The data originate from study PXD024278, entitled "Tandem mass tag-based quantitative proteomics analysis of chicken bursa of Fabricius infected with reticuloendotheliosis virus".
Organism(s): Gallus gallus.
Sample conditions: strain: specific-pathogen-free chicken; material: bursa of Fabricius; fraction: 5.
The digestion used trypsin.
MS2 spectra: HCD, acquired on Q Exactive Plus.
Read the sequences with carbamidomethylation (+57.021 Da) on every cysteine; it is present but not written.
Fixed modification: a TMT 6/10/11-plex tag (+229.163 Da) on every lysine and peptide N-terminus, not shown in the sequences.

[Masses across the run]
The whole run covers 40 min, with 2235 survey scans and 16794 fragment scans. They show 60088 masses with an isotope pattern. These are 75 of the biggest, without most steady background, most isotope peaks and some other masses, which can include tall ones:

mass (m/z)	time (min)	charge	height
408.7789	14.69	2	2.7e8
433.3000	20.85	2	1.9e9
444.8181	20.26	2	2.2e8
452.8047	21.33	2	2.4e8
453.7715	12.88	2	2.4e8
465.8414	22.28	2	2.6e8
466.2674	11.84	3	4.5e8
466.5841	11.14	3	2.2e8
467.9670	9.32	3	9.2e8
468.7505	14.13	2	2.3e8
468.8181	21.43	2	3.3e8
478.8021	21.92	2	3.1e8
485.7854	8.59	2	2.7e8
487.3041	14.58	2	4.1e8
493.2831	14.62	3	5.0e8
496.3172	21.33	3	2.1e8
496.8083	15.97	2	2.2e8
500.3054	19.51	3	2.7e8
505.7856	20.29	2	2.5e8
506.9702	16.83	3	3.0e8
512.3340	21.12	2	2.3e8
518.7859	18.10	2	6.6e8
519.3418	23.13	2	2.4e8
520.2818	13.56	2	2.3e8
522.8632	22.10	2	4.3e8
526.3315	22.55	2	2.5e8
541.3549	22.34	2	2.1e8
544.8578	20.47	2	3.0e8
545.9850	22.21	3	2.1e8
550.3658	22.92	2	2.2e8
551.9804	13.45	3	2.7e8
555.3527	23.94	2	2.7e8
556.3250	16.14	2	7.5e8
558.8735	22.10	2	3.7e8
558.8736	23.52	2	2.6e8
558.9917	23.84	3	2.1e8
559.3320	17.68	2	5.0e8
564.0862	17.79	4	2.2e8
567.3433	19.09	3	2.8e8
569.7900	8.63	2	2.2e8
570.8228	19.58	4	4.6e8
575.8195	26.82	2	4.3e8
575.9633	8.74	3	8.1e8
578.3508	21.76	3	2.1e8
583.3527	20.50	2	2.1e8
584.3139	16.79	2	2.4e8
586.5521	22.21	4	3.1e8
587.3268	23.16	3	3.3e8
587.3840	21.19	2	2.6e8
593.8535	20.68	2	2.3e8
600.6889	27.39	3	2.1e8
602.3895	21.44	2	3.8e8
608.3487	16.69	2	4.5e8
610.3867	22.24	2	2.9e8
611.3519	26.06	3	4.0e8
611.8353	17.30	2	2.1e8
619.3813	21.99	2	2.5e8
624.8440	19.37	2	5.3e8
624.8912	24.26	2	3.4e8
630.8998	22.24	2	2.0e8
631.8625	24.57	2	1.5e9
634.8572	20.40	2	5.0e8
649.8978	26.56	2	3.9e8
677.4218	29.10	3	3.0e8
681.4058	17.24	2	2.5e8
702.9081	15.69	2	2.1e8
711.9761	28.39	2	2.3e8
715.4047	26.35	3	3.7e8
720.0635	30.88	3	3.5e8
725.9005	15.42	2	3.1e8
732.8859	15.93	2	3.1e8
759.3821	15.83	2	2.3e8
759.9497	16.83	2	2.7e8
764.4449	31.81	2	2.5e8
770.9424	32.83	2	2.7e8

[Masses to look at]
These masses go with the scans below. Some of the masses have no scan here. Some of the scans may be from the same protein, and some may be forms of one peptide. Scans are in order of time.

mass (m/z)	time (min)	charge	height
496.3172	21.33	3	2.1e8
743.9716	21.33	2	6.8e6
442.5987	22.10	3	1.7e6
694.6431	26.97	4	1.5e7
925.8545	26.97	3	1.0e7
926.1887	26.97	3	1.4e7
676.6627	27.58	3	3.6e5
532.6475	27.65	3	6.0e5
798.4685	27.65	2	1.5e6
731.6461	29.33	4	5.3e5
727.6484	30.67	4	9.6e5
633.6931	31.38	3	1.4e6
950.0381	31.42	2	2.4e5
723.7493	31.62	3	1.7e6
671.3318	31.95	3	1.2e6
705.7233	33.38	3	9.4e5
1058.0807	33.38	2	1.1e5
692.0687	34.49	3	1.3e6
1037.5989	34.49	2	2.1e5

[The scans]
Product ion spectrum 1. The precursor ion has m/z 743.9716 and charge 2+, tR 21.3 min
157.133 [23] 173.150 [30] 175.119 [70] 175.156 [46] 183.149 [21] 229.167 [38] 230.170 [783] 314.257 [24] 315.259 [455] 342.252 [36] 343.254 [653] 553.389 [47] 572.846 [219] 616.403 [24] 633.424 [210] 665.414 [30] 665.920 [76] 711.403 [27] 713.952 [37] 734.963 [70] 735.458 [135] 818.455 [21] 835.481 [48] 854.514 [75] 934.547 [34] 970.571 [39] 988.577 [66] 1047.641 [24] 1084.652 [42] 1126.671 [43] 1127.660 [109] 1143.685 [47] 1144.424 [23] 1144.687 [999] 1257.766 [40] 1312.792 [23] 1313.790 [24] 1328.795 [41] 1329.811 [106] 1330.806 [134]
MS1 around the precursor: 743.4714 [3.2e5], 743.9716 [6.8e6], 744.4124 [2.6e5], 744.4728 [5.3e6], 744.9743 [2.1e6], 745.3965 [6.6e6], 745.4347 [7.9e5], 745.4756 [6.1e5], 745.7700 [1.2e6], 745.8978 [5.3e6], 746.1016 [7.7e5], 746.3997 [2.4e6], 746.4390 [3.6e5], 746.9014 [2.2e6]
Assigned peaks: y1+ +R = 175.119 | y3+ +TK = 633.424 | y5+ +SD = 835.481 | y6+ +V = 934.547 | y7+ +L = 1047.641 | y8+ +P = 1144.687 | y8++ = 572.846 | b1+ +I = 343.254 | b3+ +PL = 553.389 | b6+ +VSD = 854.514 | y3-NH3+ = 616.403 | y5-NH3+ = 818.455 | y8-H2O+ = 1126.671 | y8-NH3+ = 1127.660 | a1+ = 315.259 | prec-H2O++ = 734.963 | prec-NH3++ = 735.458 | cleaved tag = 230.170
Match: IPLVSDTKR
Assignment confidence: 99%
Protein: Peroxiredoxin-1 (PRDX1, P0CB50)

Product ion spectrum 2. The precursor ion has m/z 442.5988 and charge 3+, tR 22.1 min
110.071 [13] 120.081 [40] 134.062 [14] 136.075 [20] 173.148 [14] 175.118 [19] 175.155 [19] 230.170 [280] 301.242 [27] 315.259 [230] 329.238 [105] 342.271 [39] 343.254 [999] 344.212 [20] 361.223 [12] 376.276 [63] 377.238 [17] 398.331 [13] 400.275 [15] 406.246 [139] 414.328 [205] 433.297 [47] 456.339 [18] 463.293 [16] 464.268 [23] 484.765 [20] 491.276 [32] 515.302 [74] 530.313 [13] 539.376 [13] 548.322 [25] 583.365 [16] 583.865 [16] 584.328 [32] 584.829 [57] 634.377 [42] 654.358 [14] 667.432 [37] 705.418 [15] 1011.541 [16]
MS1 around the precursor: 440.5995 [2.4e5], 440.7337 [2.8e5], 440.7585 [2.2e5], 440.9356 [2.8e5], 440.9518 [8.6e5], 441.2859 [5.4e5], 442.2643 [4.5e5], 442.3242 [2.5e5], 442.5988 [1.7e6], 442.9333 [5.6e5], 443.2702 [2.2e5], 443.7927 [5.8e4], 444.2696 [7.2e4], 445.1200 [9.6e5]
Assigned peaks: no ion series assigned
Match: none found

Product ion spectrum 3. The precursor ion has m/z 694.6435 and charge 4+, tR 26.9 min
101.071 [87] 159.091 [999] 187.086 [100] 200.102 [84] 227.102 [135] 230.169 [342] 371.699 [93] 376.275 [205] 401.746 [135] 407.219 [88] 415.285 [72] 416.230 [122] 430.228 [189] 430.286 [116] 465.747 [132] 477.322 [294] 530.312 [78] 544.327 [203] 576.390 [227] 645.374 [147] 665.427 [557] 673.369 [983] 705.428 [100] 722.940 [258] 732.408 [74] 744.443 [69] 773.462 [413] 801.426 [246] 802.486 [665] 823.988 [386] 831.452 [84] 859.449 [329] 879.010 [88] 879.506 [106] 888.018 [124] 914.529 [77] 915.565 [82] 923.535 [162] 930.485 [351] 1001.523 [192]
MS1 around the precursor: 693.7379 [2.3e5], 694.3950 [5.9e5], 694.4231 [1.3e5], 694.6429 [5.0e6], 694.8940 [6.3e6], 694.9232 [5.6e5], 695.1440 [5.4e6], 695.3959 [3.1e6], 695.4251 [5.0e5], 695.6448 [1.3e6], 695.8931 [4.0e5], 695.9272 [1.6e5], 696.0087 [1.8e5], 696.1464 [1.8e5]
Assigned peaks: y1+ +K = 376.275 | y2+ +T = 477.322 | y3+ +V = 576.390 | y4+ +E = 705.428 | y5+ +P = 802.486 | y5++ = 401.746 | y6+ +L = 915.565 | y8++ +GK = 665.427 | y9++ +D = 722.940 | y10++ +T = 773.462 | y11++ +T = 823.988 | y12++ +Q = 888.018 | y13++ +A = 923.535 | b2+ +SI = 430.286 | b3+ +N = 544.327 | b4+ +E = 673.369 | b5+ +W = 859.449 | b6+ +A = 930.485 | b7+ +A = 1001.523 | y12-H2O++ = 879.010 | y12-NH3++ = 879.506 | y13-H2O++ = 914.529 | a4+ = 645.374 | a5+ = 831.452 | int(AQ) = 200.102 | int(PE) = 227.102 | int(GK) = 415.285 | int(DGK) = 530.312 | Imm-Q = 101.071 | Imm-W = 159.091 | cleaved tag = 230.169
Match: SINEWAAQTTDGKLPEVTK
Assignment confidence: 99%
Protein: Serpin H1 (SERPINH1, P13731)

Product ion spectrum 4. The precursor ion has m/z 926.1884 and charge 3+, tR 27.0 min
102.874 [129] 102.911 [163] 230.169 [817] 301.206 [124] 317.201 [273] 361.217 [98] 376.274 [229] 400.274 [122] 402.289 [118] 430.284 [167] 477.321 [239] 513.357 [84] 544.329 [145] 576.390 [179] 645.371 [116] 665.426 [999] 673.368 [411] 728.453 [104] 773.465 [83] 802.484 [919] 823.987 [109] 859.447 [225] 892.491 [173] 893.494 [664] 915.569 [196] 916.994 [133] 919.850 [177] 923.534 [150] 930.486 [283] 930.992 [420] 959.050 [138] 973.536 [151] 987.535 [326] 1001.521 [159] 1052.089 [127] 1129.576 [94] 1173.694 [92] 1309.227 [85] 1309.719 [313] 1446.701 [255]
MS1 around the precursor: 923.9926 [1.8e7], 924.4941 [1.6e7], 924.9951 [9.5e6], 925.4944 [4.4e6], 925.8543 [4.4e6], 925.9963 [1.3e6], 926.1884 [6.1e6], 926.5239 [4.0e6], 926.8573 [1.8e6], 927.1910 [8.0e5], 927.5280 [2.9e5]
Assigned peaks: y1+ +K = 376.274 | y2+ +T = 477.321 | y3+ +V = 576.390 | y5+ +PE = 802.484 | y6+ +L = 915.569 | y8++ +GK = 665.426 | y10++ +TD = 773.465 | y11++ +T = 823.987 | y13++ +AQ = 923.534 | y14++ +A = 959.050 | y15++ +W = 1052.089 | b1+ +S = 317.201 | b2+ +I = 430.284 | b3+ +N = 544.329 | b4+ +E = 673.368 | b5+ +W = 859.447 | b6+ +A = 930.486 | b7+ +A = 1001.521 | b8+ +Q = 1129.576 | b11+ +TTD = 1446.701 | b13++ +GK = 930.992 | b14++ +L = 987.535 | a2+ = 402.289 | a4+ = 645.371 | prec-H2O+++ = 919.850 | cleaved tag = 230.169
Match: SINEWAAQTTDGKLPEVTK selected as M+1
Assignment confidence: 99%
Protein: Serpin H1 (SERPINH1, P13731)

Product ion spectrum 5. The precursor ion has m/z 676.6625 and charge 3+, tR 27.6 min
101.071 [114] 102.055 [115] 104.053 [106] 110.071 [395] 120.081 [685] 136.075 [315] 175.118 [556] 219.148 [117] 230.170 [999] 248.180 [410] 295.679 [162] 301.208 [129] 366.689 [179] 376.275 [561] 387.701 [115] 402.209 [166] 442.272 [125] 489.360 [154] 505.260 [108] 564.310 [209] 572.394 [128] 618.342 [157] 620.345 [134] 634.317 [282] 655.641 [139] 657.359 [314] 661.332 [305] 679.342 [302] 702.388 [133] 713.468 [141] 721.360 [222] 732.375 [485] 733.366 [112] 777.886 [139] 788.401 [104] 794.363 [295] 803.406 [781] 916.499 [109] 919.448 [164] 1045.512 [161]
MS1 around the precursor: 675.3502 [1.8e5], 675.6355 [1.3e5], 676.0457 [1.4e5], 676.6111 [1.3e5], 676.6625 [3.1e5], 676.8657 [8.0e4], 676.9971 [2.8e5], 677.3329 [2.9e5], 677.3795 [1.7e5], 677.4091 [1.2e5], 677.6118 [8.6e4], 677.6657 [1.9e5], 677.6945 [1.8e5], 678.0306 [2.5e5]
Assigned peaks: y1+ +R = 175.118 | y5+ = 618.342 | b5+ = 661.332 | b6+ +A = 732.375 | b7+ +A = 803.406 | b8+ +L = 916.499 | y8-CH4SO+ = 919.448 | Imm-Q = 101.071 | Imm-E = 102.055 | Imm-M = 104.053 | cleaved tag = 230.170
Match: DTSGAAALEM(+15.99)MSQAMIR
Assignment confidence: 40%
Runners-up: DTSGAAALEMM(+15.99)SQAMIR - 25%; DTSGAAALEMMSQAM(+15.99)IR - 20%
The site of the modification is ambiguous.
Protein: RNA polymerase II-associated factor 1 homolog (PAF1, A0A8V0XVQ2)

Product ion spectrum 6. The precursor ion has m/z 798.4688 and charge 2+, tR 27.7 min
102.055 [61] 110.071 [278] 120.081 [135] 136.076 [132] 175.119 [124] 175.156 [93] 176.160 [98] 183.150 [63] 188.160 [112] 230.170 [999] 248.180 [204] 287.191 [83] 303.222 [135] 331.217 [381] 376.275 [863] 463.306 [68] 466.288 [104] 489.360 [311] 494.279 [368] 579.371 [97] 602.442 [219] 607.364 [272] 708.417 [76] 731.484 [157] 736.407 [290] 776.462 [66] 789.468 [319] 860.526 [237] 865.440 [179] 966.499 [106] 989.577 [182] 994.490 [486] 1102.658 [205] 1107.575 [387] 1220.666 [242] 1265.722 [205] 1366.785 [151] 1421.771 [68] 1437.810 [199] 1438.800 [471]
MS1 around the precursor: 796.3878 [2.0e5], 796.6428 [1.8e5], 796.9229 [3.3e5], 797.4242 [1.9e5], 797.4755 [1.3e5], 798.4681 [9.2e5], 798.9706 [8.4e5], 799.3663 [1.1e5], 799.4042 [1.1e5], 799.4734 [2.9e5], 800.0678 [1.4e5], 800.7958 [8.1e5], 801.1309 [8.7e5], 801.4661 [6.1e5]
Assigned peaks: y1+ +K = 376.275 | y2+ +I = 489.360 | y3+ +L = 602.442 | y4+ +E = 731.484 | y5+ +E = 860.526 | y6+ +E = 989.577 | y7+ +L = 1102.658 | y8+ +Y = 1265.722 | b1+ +T = 331.217 | b2+ +Y = 494.279 | b3+ +L = 607.364 | b4+ +E = 736.407 | b5+ +E = 865.440 | b6+ +E = 994.490 | b7+ +L = 1107.575 | b8+ +I = 1220.666 | a1+ = 303.222 | a2+ = 466.288 | a3+ = 579.371 | a4+ = 708.417 | a6+ = 966.499 | prec-H2O++ = 789.468 | Imm-E = 102.055 | Imm-Y = 136.076 | cleaved tag = 230.170
Match: TYLEEELIK
Assignment confidence: 99%
Protein: Kinase (ITPKC, A0A8V0Z4Z4)

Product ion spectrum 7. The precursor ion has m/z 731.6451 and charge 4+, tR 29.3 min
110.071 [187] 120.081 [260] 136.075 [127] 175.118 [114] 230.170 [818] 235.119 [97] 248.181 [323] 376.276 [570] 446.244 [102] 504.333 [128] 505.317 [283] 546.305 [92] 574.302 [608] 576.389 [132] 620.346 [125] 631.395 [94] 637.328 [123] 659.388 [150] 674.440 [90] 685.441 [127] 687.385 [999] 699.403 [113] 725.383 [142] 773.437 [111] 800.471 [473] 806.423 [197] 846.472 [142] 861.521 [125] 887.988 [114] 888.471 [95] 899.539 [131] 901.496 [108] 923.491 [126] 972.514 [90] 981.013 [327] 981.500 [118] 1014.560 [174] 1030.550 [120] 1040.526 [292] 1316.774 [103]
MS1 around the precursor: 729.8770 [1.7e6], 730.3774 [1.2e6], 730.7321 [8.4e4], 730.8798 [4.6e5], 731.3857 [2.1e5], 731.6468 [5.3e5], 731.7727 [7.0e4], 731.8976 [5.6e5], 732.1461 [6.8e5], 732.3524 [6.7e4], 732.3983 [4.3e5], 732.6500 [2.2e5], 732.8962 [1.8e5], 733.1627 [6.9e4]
Assigned peaks: y1+ +K = 376.276 | y2+ +E = 505.317 | y3+ +D = 620.346 | y4+ +W = 806.423 | y6+ +PH = 1040.526 | y7++ +K = 699.403 | y9++ +FF = 846.472 | b2+ +TD = 446.244 | b4+ +GA = 574.302 | b5+ +L = 687.385 | b6+ +I = 800.471 | b7+ +V = 899.539 | b8+ +N(+0.98) = 1014.560 | a4+ = 546.305 | a5+ = 659.388 | int(PH) = 235.119 | Imm-H = 110.071 | Imm-F = 120.081 | cleaved tag = 230.170
Match: TDGALIVN(+0.98)AM(+15.99)FFKPHWDEK
Assignment confidence: 90%
Protein: Serpin H1 (SERPINH1, P13731)

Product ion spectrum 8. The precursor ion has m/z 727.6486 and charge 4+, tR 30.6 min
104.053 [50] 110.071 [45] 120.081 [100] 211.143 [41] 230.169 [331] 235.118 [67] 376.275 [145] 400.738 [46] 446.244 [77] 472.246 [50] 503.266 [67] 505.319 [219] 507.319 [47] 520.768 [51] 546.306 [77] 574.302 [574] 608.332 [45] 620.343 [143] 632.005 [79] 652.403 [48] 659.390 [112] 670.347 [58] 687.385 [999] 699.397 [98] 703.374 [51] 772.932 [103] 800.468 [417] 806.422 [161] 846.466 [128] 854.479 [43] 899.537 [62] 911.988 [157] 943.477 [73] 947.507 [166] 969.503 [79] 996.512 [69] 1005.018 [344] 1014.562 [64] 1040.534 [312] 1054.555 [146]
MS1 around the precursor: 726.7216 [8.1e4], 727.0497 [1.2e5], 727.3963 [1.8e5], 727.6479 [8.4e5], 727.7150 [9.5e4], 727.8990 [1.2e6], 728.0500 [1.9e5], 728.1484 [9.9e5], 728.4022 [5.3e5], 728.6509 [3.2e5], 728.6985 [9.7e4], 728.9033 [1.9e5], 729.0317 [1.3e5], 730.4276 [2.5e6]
Compared with scan 7, this peptide measures about 15.99 Da lighter. Recurring here: scan 7's b8+, y1+, y2+, y3+, y4+, y6+, y7++ and y9++.
Assigned peaks: y1+ +K = 376.275 | y2+ +E = 505.319 | y3+ +D = 620.343 | y4+ +W = 806.422 | y5+ +H = 943.477 | y5++ = 472.246 | y6+ +P = 1040.534 | y6++ = 520.768 | y7++ +K = 699.397 | y8++ +F = 772.932 | y9++ +F = 846.466 | y10++ +M = 911.988 | y10+++ = 608.332 | y11++ +A = 947.507 | y11+++ = 632.005 | y12++ +N(+0.98) = 1005.018 | y12+++ = 670.347 | y13++ +V = 1054.555 | y13+++ = 703.374 | b2+ +TD = 446.244 | b3+ +G = 503.266 | b4+ +A = 574.302 | b5+ +L = 687.385 | b6+ +I = 800.468 | b7+ +V = 899.537 | b8+ +N(+0.98) = 1014.562 | y12-NH3++ = 996.512 | a4+ = 546.306 | a5+ = 659.390 | int(PH) = 235.118 | int(FFK) = 652.403 | Imm-M = 104.053 | Imm-H = 110.071 | Imm-F = 120.081 | cleaved tag = 230.169
Match: TDGALIVN(+0.98)AMFFKPHWDEK
Assignment confidence: 99%
Protein: Serpin H1 (SERPINH1, P13731)

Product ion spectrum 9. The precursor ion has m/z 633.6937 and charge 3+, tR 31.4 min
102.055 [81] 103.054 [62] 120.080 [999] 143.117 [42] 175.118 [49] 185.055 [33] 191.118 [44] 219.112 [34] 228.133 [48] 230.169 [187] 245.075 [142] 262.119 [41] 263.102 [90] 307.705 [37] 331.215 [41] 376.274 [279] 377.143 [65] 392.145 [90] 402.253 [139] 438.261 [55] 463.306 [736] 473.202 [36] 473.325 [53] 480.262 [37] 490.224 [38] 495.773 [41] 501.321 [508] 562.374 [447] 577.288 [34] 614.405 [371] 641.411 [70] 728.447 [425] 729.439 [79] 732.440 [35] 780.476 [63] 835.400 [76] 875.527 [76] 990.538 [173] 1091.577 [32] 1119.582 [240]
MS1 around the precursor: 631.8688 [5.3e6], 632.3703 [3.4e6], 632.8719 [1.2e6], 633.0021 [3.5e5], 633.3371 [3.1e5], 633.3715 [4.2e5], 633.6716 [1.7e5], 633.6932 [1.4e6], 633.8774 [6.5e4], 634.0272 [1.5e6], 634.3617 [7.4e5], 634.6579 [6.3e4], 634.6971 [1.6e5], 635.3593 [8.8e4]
Assigned peaks: y1+ +K = 376.274 | y2+ +S = 463.306 | y3+ +V = 562.374 | y5+ +FA = 780.476 | b1+ +T = 331.215 | b2+ +A = 402.253 | b3+ +V = 501.321 | b4+ +L = 614.405 | b5+ +N = 728.447 | b7+ +FD = 990.538 | b8+ +E = 1119.582 | a3+ = 473.325 | int(FA-CO) = 191.118 | int(FA) = 219.112 | int(LN) = 228.133 | int(DE) = 245.075 | int(NF) = 262.119 | int(FD) = 263.102 | int(NFD) = 377.143 | int(FDE) = 392.145 | int(LNFD) = 490.224 | Imm-E = 102.055 | Imm-F = 120.080 | cleaved tag = 230.169
Match: TAVLNFDEFAVSK
Assignment confidence: 99%
Protein: Formin homology 2 domain containing 1 (FHOD1, A0A8V0ZKT1)

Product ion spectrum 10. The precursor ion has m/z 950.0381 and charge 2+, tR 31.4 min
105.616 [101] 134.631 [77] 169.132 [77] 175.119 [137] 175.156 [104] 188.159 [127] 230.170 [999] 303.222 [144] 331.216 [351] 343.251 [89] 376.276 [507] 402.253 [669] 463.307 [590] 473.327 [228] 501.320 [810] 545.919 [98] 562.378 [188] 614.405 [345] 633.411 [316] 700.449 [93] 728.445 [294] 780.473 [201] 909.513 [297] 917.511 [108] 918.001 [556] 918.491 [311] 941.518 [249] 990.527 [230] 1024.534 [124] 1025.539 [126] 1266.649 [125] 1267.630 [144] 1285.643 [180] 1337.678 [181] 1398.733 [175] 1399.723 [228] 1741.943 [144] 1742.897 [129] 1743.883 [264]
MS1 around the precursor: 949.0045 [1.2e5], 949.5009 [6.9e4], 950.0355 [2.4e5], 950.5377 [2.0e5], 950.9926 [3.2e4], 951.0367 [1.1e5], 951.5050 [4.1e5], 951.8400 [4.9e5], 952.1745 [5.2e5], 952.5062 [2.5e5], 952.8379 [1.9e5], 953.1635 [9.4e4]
The same neutral mass as scan 9, in a different charge state and at about the same time. The peaks in common include that scan's b3+, b4+, b5+, b7+, y1+, y2+, y3+ and y5+.
Assigned peaks: y1+ +K = 376.276 | y2+ +S = 463.307 | y3+ +V = 562.378 | y4+ +A = 633.411 | y5+ +F = 780.473 | y6+ +E = 909.513 | y7+ +D = 1024.534 | y9+ +NF = 1285.643 | y10+ +L = 1398.733 | b1+ +T = 331.216 | b2+ +A = 402.253 | b3+ +V = 501.320 | b4+ +L = 614.405 | b5+ +N = 728.445 | b7+ +FD = 990.527 | b9+ +EF = 1266.649 | b10+ +A = 1337.678 | y9-H2O+ = 1267.630 | a1+ = 303.222 | a3+ = 473.327 | a5+ = 700.449 | prec-NH3++ = 941.518 | cleaved tag = 230.170 | y7+ M+1 = 1025.539
Match: TAVLNFDEFAVSK
Assignment confidence: 99%
Protein: Formin homology 2 domain containing 1 (FHOD1, A0A8V0ZKT1)

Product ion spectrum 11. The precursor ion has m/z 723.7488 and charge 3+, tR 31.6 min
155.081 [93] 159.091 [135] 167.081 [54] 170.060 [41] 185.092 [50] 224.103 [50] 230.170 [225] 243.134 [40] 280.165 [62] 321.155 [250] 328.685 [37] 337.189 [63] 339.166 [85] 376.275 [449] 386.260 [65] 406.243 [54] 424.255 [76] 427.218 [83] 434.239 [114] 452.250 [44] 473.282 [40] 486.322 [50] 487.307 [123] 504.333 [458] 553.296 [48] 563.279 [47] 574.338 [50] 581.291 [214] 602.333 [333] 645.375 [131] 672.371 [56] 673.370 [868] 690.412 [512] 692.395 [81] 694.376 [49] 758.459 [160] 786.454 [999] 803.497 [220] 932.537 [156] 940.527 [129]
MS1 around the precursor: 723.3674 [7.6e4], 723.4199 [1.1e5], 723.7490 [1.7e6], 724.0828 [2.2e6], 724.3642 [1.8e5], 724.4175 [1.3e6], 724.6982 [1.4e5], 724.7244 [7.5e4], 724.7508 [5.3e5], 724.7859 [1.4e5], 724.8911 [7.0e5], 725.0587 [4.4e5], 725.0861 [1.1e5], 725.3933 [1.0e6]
Assigned peaks: y1+ +K = 376.275 | y2+ +Q = 504.333 | y3+ +W = 690.412 | y4+ +L = 803.497 | y5+ +E = 932.537 | y10++ = 692.395 | b2+ +GV = 386.260 | b4+ +SE = 602.333 | b5+ +A = 673.370 | b6+ +L = 786.454 | b8+ +PG = 940.527 | y2-H2O+ = 486.322 | y2-NH3+ = 487.307 | a4+ = 574.338 | a5+ = 645.375 | a6+ = 758.459 | int(PG) = 155.081 | int(PS-H2O) = 167.081 | int(PS) = 185.092 | int(LE) = 243.134 | int(PGPS) = 339.166 | int(PSLE) = 427.218 | int(PGPSL) = 452.250 | int(PGPSLE) = 581.291 | Imm-W = 159.091 | cleaved tag = 230.170
Match: GVSEALPGPSLELWQK
Assignment confidence: 99%
Protein: ADP-ribosylation factor-like protein 6-interacting protein 4 (ARL6IP4, Q5F4A9)

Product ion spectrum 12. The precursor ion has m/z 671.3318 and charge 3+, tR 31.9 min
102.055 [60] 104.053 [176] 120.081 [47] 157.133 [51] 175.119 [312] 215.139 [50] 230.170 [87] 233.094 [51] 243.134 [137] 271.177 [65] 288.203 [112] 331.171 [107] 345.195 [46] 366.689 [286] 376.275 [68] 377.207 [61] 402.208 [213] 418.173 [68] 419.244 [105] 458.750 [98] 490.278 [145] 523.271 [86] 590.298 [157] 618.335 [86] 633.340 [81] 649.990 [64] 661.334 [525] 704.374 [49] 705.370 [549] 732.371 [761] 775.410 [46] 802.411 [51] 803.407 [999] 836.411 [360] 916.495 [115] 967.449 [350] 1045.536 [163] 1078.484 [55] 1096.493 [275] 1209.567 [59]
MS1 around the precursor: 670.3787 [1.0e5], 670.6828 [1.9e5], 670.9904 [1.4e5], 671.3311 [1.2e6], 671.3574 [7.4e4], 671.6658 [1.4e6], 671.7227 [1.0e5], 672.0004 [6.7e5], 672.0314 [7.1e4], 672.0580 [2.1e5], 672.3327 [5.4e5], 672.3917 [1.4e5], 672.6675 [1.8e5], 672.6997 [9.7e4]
Assigned peaks: y1+ +R = 175.119 | y2+ +I = 288.203 | y3+ +M = 419.244 | y4+ +A = 490.278 | y5+ +Q = 618.335 | y6+ +S = 705.370 | y7+ +M = 836.411 | y8+ +M = 967.449 | y9+ +E = 1096.493 | y10+ +L = 1209.567 | b1+ +D = 345.195 | b4+ +TSG = 590.298 | b5+ +A = 661.334 | b6+ +A = 732.371 | b7+ +A = 803.407 | b8+ +L = 916.495 | b9+ +E = 1045.536 | y2-NH3+ = 271.177 | y9-H2O+ = 1078.484 | a5+ = 633.340 | a6+ = 704.374 | a7+ = 775.410 | int(LE-CO) = 215.139 | int(LE) = 243.134 | int(MSQA) = 418.173 | Imm-E = 102.055 | Imm-M = 104.053 | cleaved tag = 230.170
Match: DTSGAAALEMMSQAMIR
Assignment confidence: 99%
Protein: RNA polymerase II-associated factor 1 homolog (PAF1, A0A8V0XVQ2)

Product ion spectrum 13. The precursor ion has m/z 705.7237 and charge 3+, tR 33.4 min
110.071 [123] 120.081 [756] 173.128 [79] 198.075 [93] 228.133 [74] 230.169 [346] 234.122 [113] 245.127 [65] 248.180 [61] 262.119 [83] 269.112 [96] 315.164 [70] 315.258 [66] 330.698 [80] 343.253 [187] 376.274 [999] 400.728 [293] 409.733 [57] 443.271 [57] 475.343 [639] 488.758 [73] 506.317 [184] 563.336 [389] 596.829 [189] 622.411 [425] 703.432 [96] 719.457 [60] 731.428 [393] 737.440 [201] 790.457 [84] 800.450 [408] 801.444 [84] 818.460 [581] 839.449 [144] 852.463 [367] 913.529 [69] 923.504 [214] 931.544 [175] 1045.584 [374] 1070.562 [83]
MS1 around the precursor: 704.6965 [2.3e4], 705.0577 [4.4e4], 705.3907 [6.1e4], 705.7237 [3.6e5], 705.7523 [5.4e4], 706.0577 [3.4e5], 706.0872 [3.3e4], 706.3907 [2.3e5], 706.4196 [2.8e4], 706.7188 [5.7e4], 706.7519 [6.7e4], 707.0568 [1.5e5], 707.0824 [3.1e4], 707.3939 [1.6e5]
Assigned peaks: y1+ +K = 376.274 | y2+ +V = 475.343 | y3+ +F = 622.411 | y4+ +D = 737.440 | y5+ +D = 852.463 | y6+ +A = 923.504 | y7+ +F = 1070.562 | b1+ +L = 343.253 | b2+ +Y = 506.317 | b3+ +G = 563.336 | b5+ +PA = 731.428 | b6+ +S = 818.460 | b7+ +I = 931.544 | b8+ +N = 1045.584 | b6-H2O+ = 800.450 | b7-H2O+ = 913.529 | a1+ = 315.258 | a5+ = 703.432 | int(IN) = 228.133 | int(NF-CO) = 234.122 | int(NF) = 262.119 | int(SIN) = 315.164 | Imm-F = 120.081 | cleaved tag = 230.169
Match: LYGPASINFADDFVK
Assignment confidence: 99%
Protein: Serpin H1 (SERPINH1, P13731)

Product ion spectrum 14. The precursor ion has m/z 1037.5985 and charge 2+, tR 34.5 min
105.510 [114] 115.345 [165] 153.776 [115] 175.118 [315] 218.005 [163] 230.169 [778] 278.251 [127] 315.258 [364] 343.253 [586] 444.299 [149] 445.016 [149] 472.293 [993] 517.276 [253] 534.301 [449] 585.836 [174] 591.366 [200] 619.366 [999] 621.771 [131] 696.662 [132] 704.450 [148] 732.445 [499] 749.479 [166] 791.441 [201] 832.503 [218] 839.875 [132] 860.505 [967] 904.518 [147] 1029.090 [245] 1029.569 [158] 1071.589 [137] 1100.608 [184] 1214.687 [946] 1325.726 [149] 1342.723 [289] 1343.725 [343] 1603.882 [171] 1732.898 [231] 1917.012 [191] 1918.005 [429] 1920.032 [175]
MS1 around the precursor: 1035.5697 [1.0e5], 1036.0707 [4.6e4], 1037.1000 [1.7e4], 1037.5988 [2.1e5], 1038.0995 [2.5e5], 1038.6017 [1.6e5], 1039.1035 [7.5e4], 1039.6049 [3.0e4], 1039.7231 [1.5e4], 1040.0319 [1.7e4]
Assigned peaks: y1+ +R = 175.118 | y4+ +PVY = 534.301 | y7+ +SGI = 791.441 | y8+ +I = 904.518 | y11+ +PNV = 1214.687 | y12+ +Q = 1342.723 | b1+ +L = 343.253 | b2+ +E = 472.293 | b3+ +F = 619.366 | b4+ +I = 732.445 | b5+ +Q = 860.505 | b7+ +PN = 1071.589 | y4-NH3+ = 517.276 | y10-NH3+ = 1100.608 | y12-NH3+ = 1325.726 | a1+ = 315.258 | a2+ = 444.299 | a3+ = 591.366 | a4+ = 704.450 | prec-NH3++ = 1029.090 | cleaved tag = 230.169 | y12+ M+1 = 1343.725
Match: LEFIQPNVISGIPVYR
Assignment confidence: 99%
Protein: 2-oxoisovalerate dehydrogenase subunit alpha (BCKDHA, A0A8V0XT23)

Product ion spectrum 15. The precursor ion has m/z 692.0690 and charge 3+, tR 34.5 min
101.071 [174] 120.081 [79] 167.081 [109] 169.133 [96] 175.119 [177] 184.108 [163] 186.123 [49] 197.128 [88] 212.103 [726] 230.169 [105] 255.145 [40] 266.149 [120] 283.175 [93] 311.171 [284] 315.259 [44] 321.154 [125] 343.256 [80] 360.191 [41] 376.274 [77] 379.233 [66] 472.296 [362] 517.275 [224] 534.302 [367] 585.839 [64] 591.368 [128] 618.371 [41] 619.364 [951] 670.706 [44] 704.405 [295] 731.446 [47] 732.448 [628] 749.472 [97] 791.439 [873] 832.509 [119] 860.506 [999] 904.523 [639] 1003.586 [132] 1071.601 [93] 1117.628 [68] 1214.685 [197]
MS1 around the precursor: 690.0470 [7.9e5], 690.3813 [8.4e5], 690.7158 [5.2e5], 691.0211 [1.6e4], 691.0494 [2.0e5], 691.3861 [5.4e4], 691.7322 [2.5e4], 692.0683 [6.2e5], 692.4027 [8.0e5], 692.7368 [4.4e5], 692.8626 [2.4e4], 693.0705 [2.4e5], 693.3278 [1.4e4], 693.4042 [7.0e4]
The same neutral mass as scan 14, at another charge and at about the same time. Shared peaks include scan 14's b4+, b5+, b7+, y1+, y4+, y7+, y8+ and y11+.
Assigned peaks: y1+ +R = 175.119 | y4+ +PVY = 534.302 | y6+ +GI = 704.405 | y7+ +S = 791.439 | y8+ +I = 904.523 | y9+ +V = 1003.586 | y10+ +N = 1117.628 | y11+ +P = 1214.685 | b1+ +L = 343.256 | b2+ +E = 472.296 | b3+ +F = 619.364 | b4+ +I = 732.448 | b5+ +Q = 860.506 | b7+ +PN = 1071.601 | y2-NH3+ = 321.154 | y4-NH3+ = 517.275 | a1+ = 315.259 | a3+ = 591.368 | a5+ = 832.509 | int(PV-CO) = 169.133 | int(PN-CO) = 184.108 | int(PV) = 197.128 | int(PN) = 212.103 | int(PNV) = 311.171 | int(PVY) = 360.191 | Imm-Q = 101.071 | Imm-F = 120.081 | cleaved tag = 230.169
Match: LEFIQPNVISGIPVYR
Assignment confidence: 99%
Protein: 2-oxoisovalerate dehydrogenase subunit alpha (BCKDHA, A0A8V0XT23)

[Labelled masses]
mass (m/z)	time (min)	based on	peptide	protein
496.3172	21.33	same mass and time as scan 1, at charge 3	IPLVSDTKR	PRDX1
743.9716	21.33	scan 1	IPLVSDTKR	PRDX1
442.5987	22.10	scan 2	unknown	-
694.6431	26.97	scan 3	SINEWAAQTTDGKLPEVTK	SERPINH1
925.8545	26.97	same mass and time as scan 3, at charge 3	SINEWAAQTTDGKLPEVTK	SERPINH1
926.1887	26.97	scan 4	SINEWAAQTTDGKLPEVTK selected as M+1	SERPINH1
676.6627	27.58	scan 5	DTSGAAALEM(+15.99)MSQAMIR (site uncertain)	PAF1
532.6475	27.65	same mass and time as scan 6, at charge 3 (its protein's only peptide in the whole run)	TYLEEELIK	ITPKC (rests on one peptide)
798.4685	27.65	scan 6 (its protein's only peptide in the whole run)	TYLEEELIK	ITPKC (rests on one peptide)
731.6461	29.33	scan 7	TDGALIVN(+0.98)AM(+15.99)FFKPHWDEK	SERPINH1
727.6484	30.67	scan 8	TDGALIVN(+0.98)AMFFKPHWDEK	SERPINH1
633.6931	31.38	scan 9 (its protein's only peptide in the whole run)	TAVLNFDEFAVSK	FHOD1 (rests on one peptide)
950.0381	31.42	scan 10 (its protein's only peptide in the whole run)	TAVLNFDEFAVSK	FHOD1 (rests on one peptide)
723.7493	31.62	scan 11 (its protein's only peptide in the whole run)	GVSEALPGPSLELWQK	ARL6IP4 (rests on one peptide)
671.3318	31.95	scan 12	DTSGAAALEMMSQAMIR	PAF1
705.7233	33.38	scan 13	LYGPASINFADDFVK	SERPINH1
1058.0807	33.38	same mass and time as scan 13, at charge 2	LYGPASINFADDFVK	SERPINH1
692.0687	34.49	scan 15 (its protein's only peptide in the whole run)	LEFIQPNVISGIPVYR	BCKDHA (rests on one peptide)
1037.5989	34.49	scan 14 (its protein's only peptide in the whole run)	LEFIQPNVISGIPVYR	BCKDHA (rests on one peptide)

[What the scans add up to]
- Scans 3, 4, 7, 8 and 13: 3 peptides of Serpin H1 (SERPINH1, P13731). These scans cover residues 121-135, 159-177 and 182-200 of its 405 residues.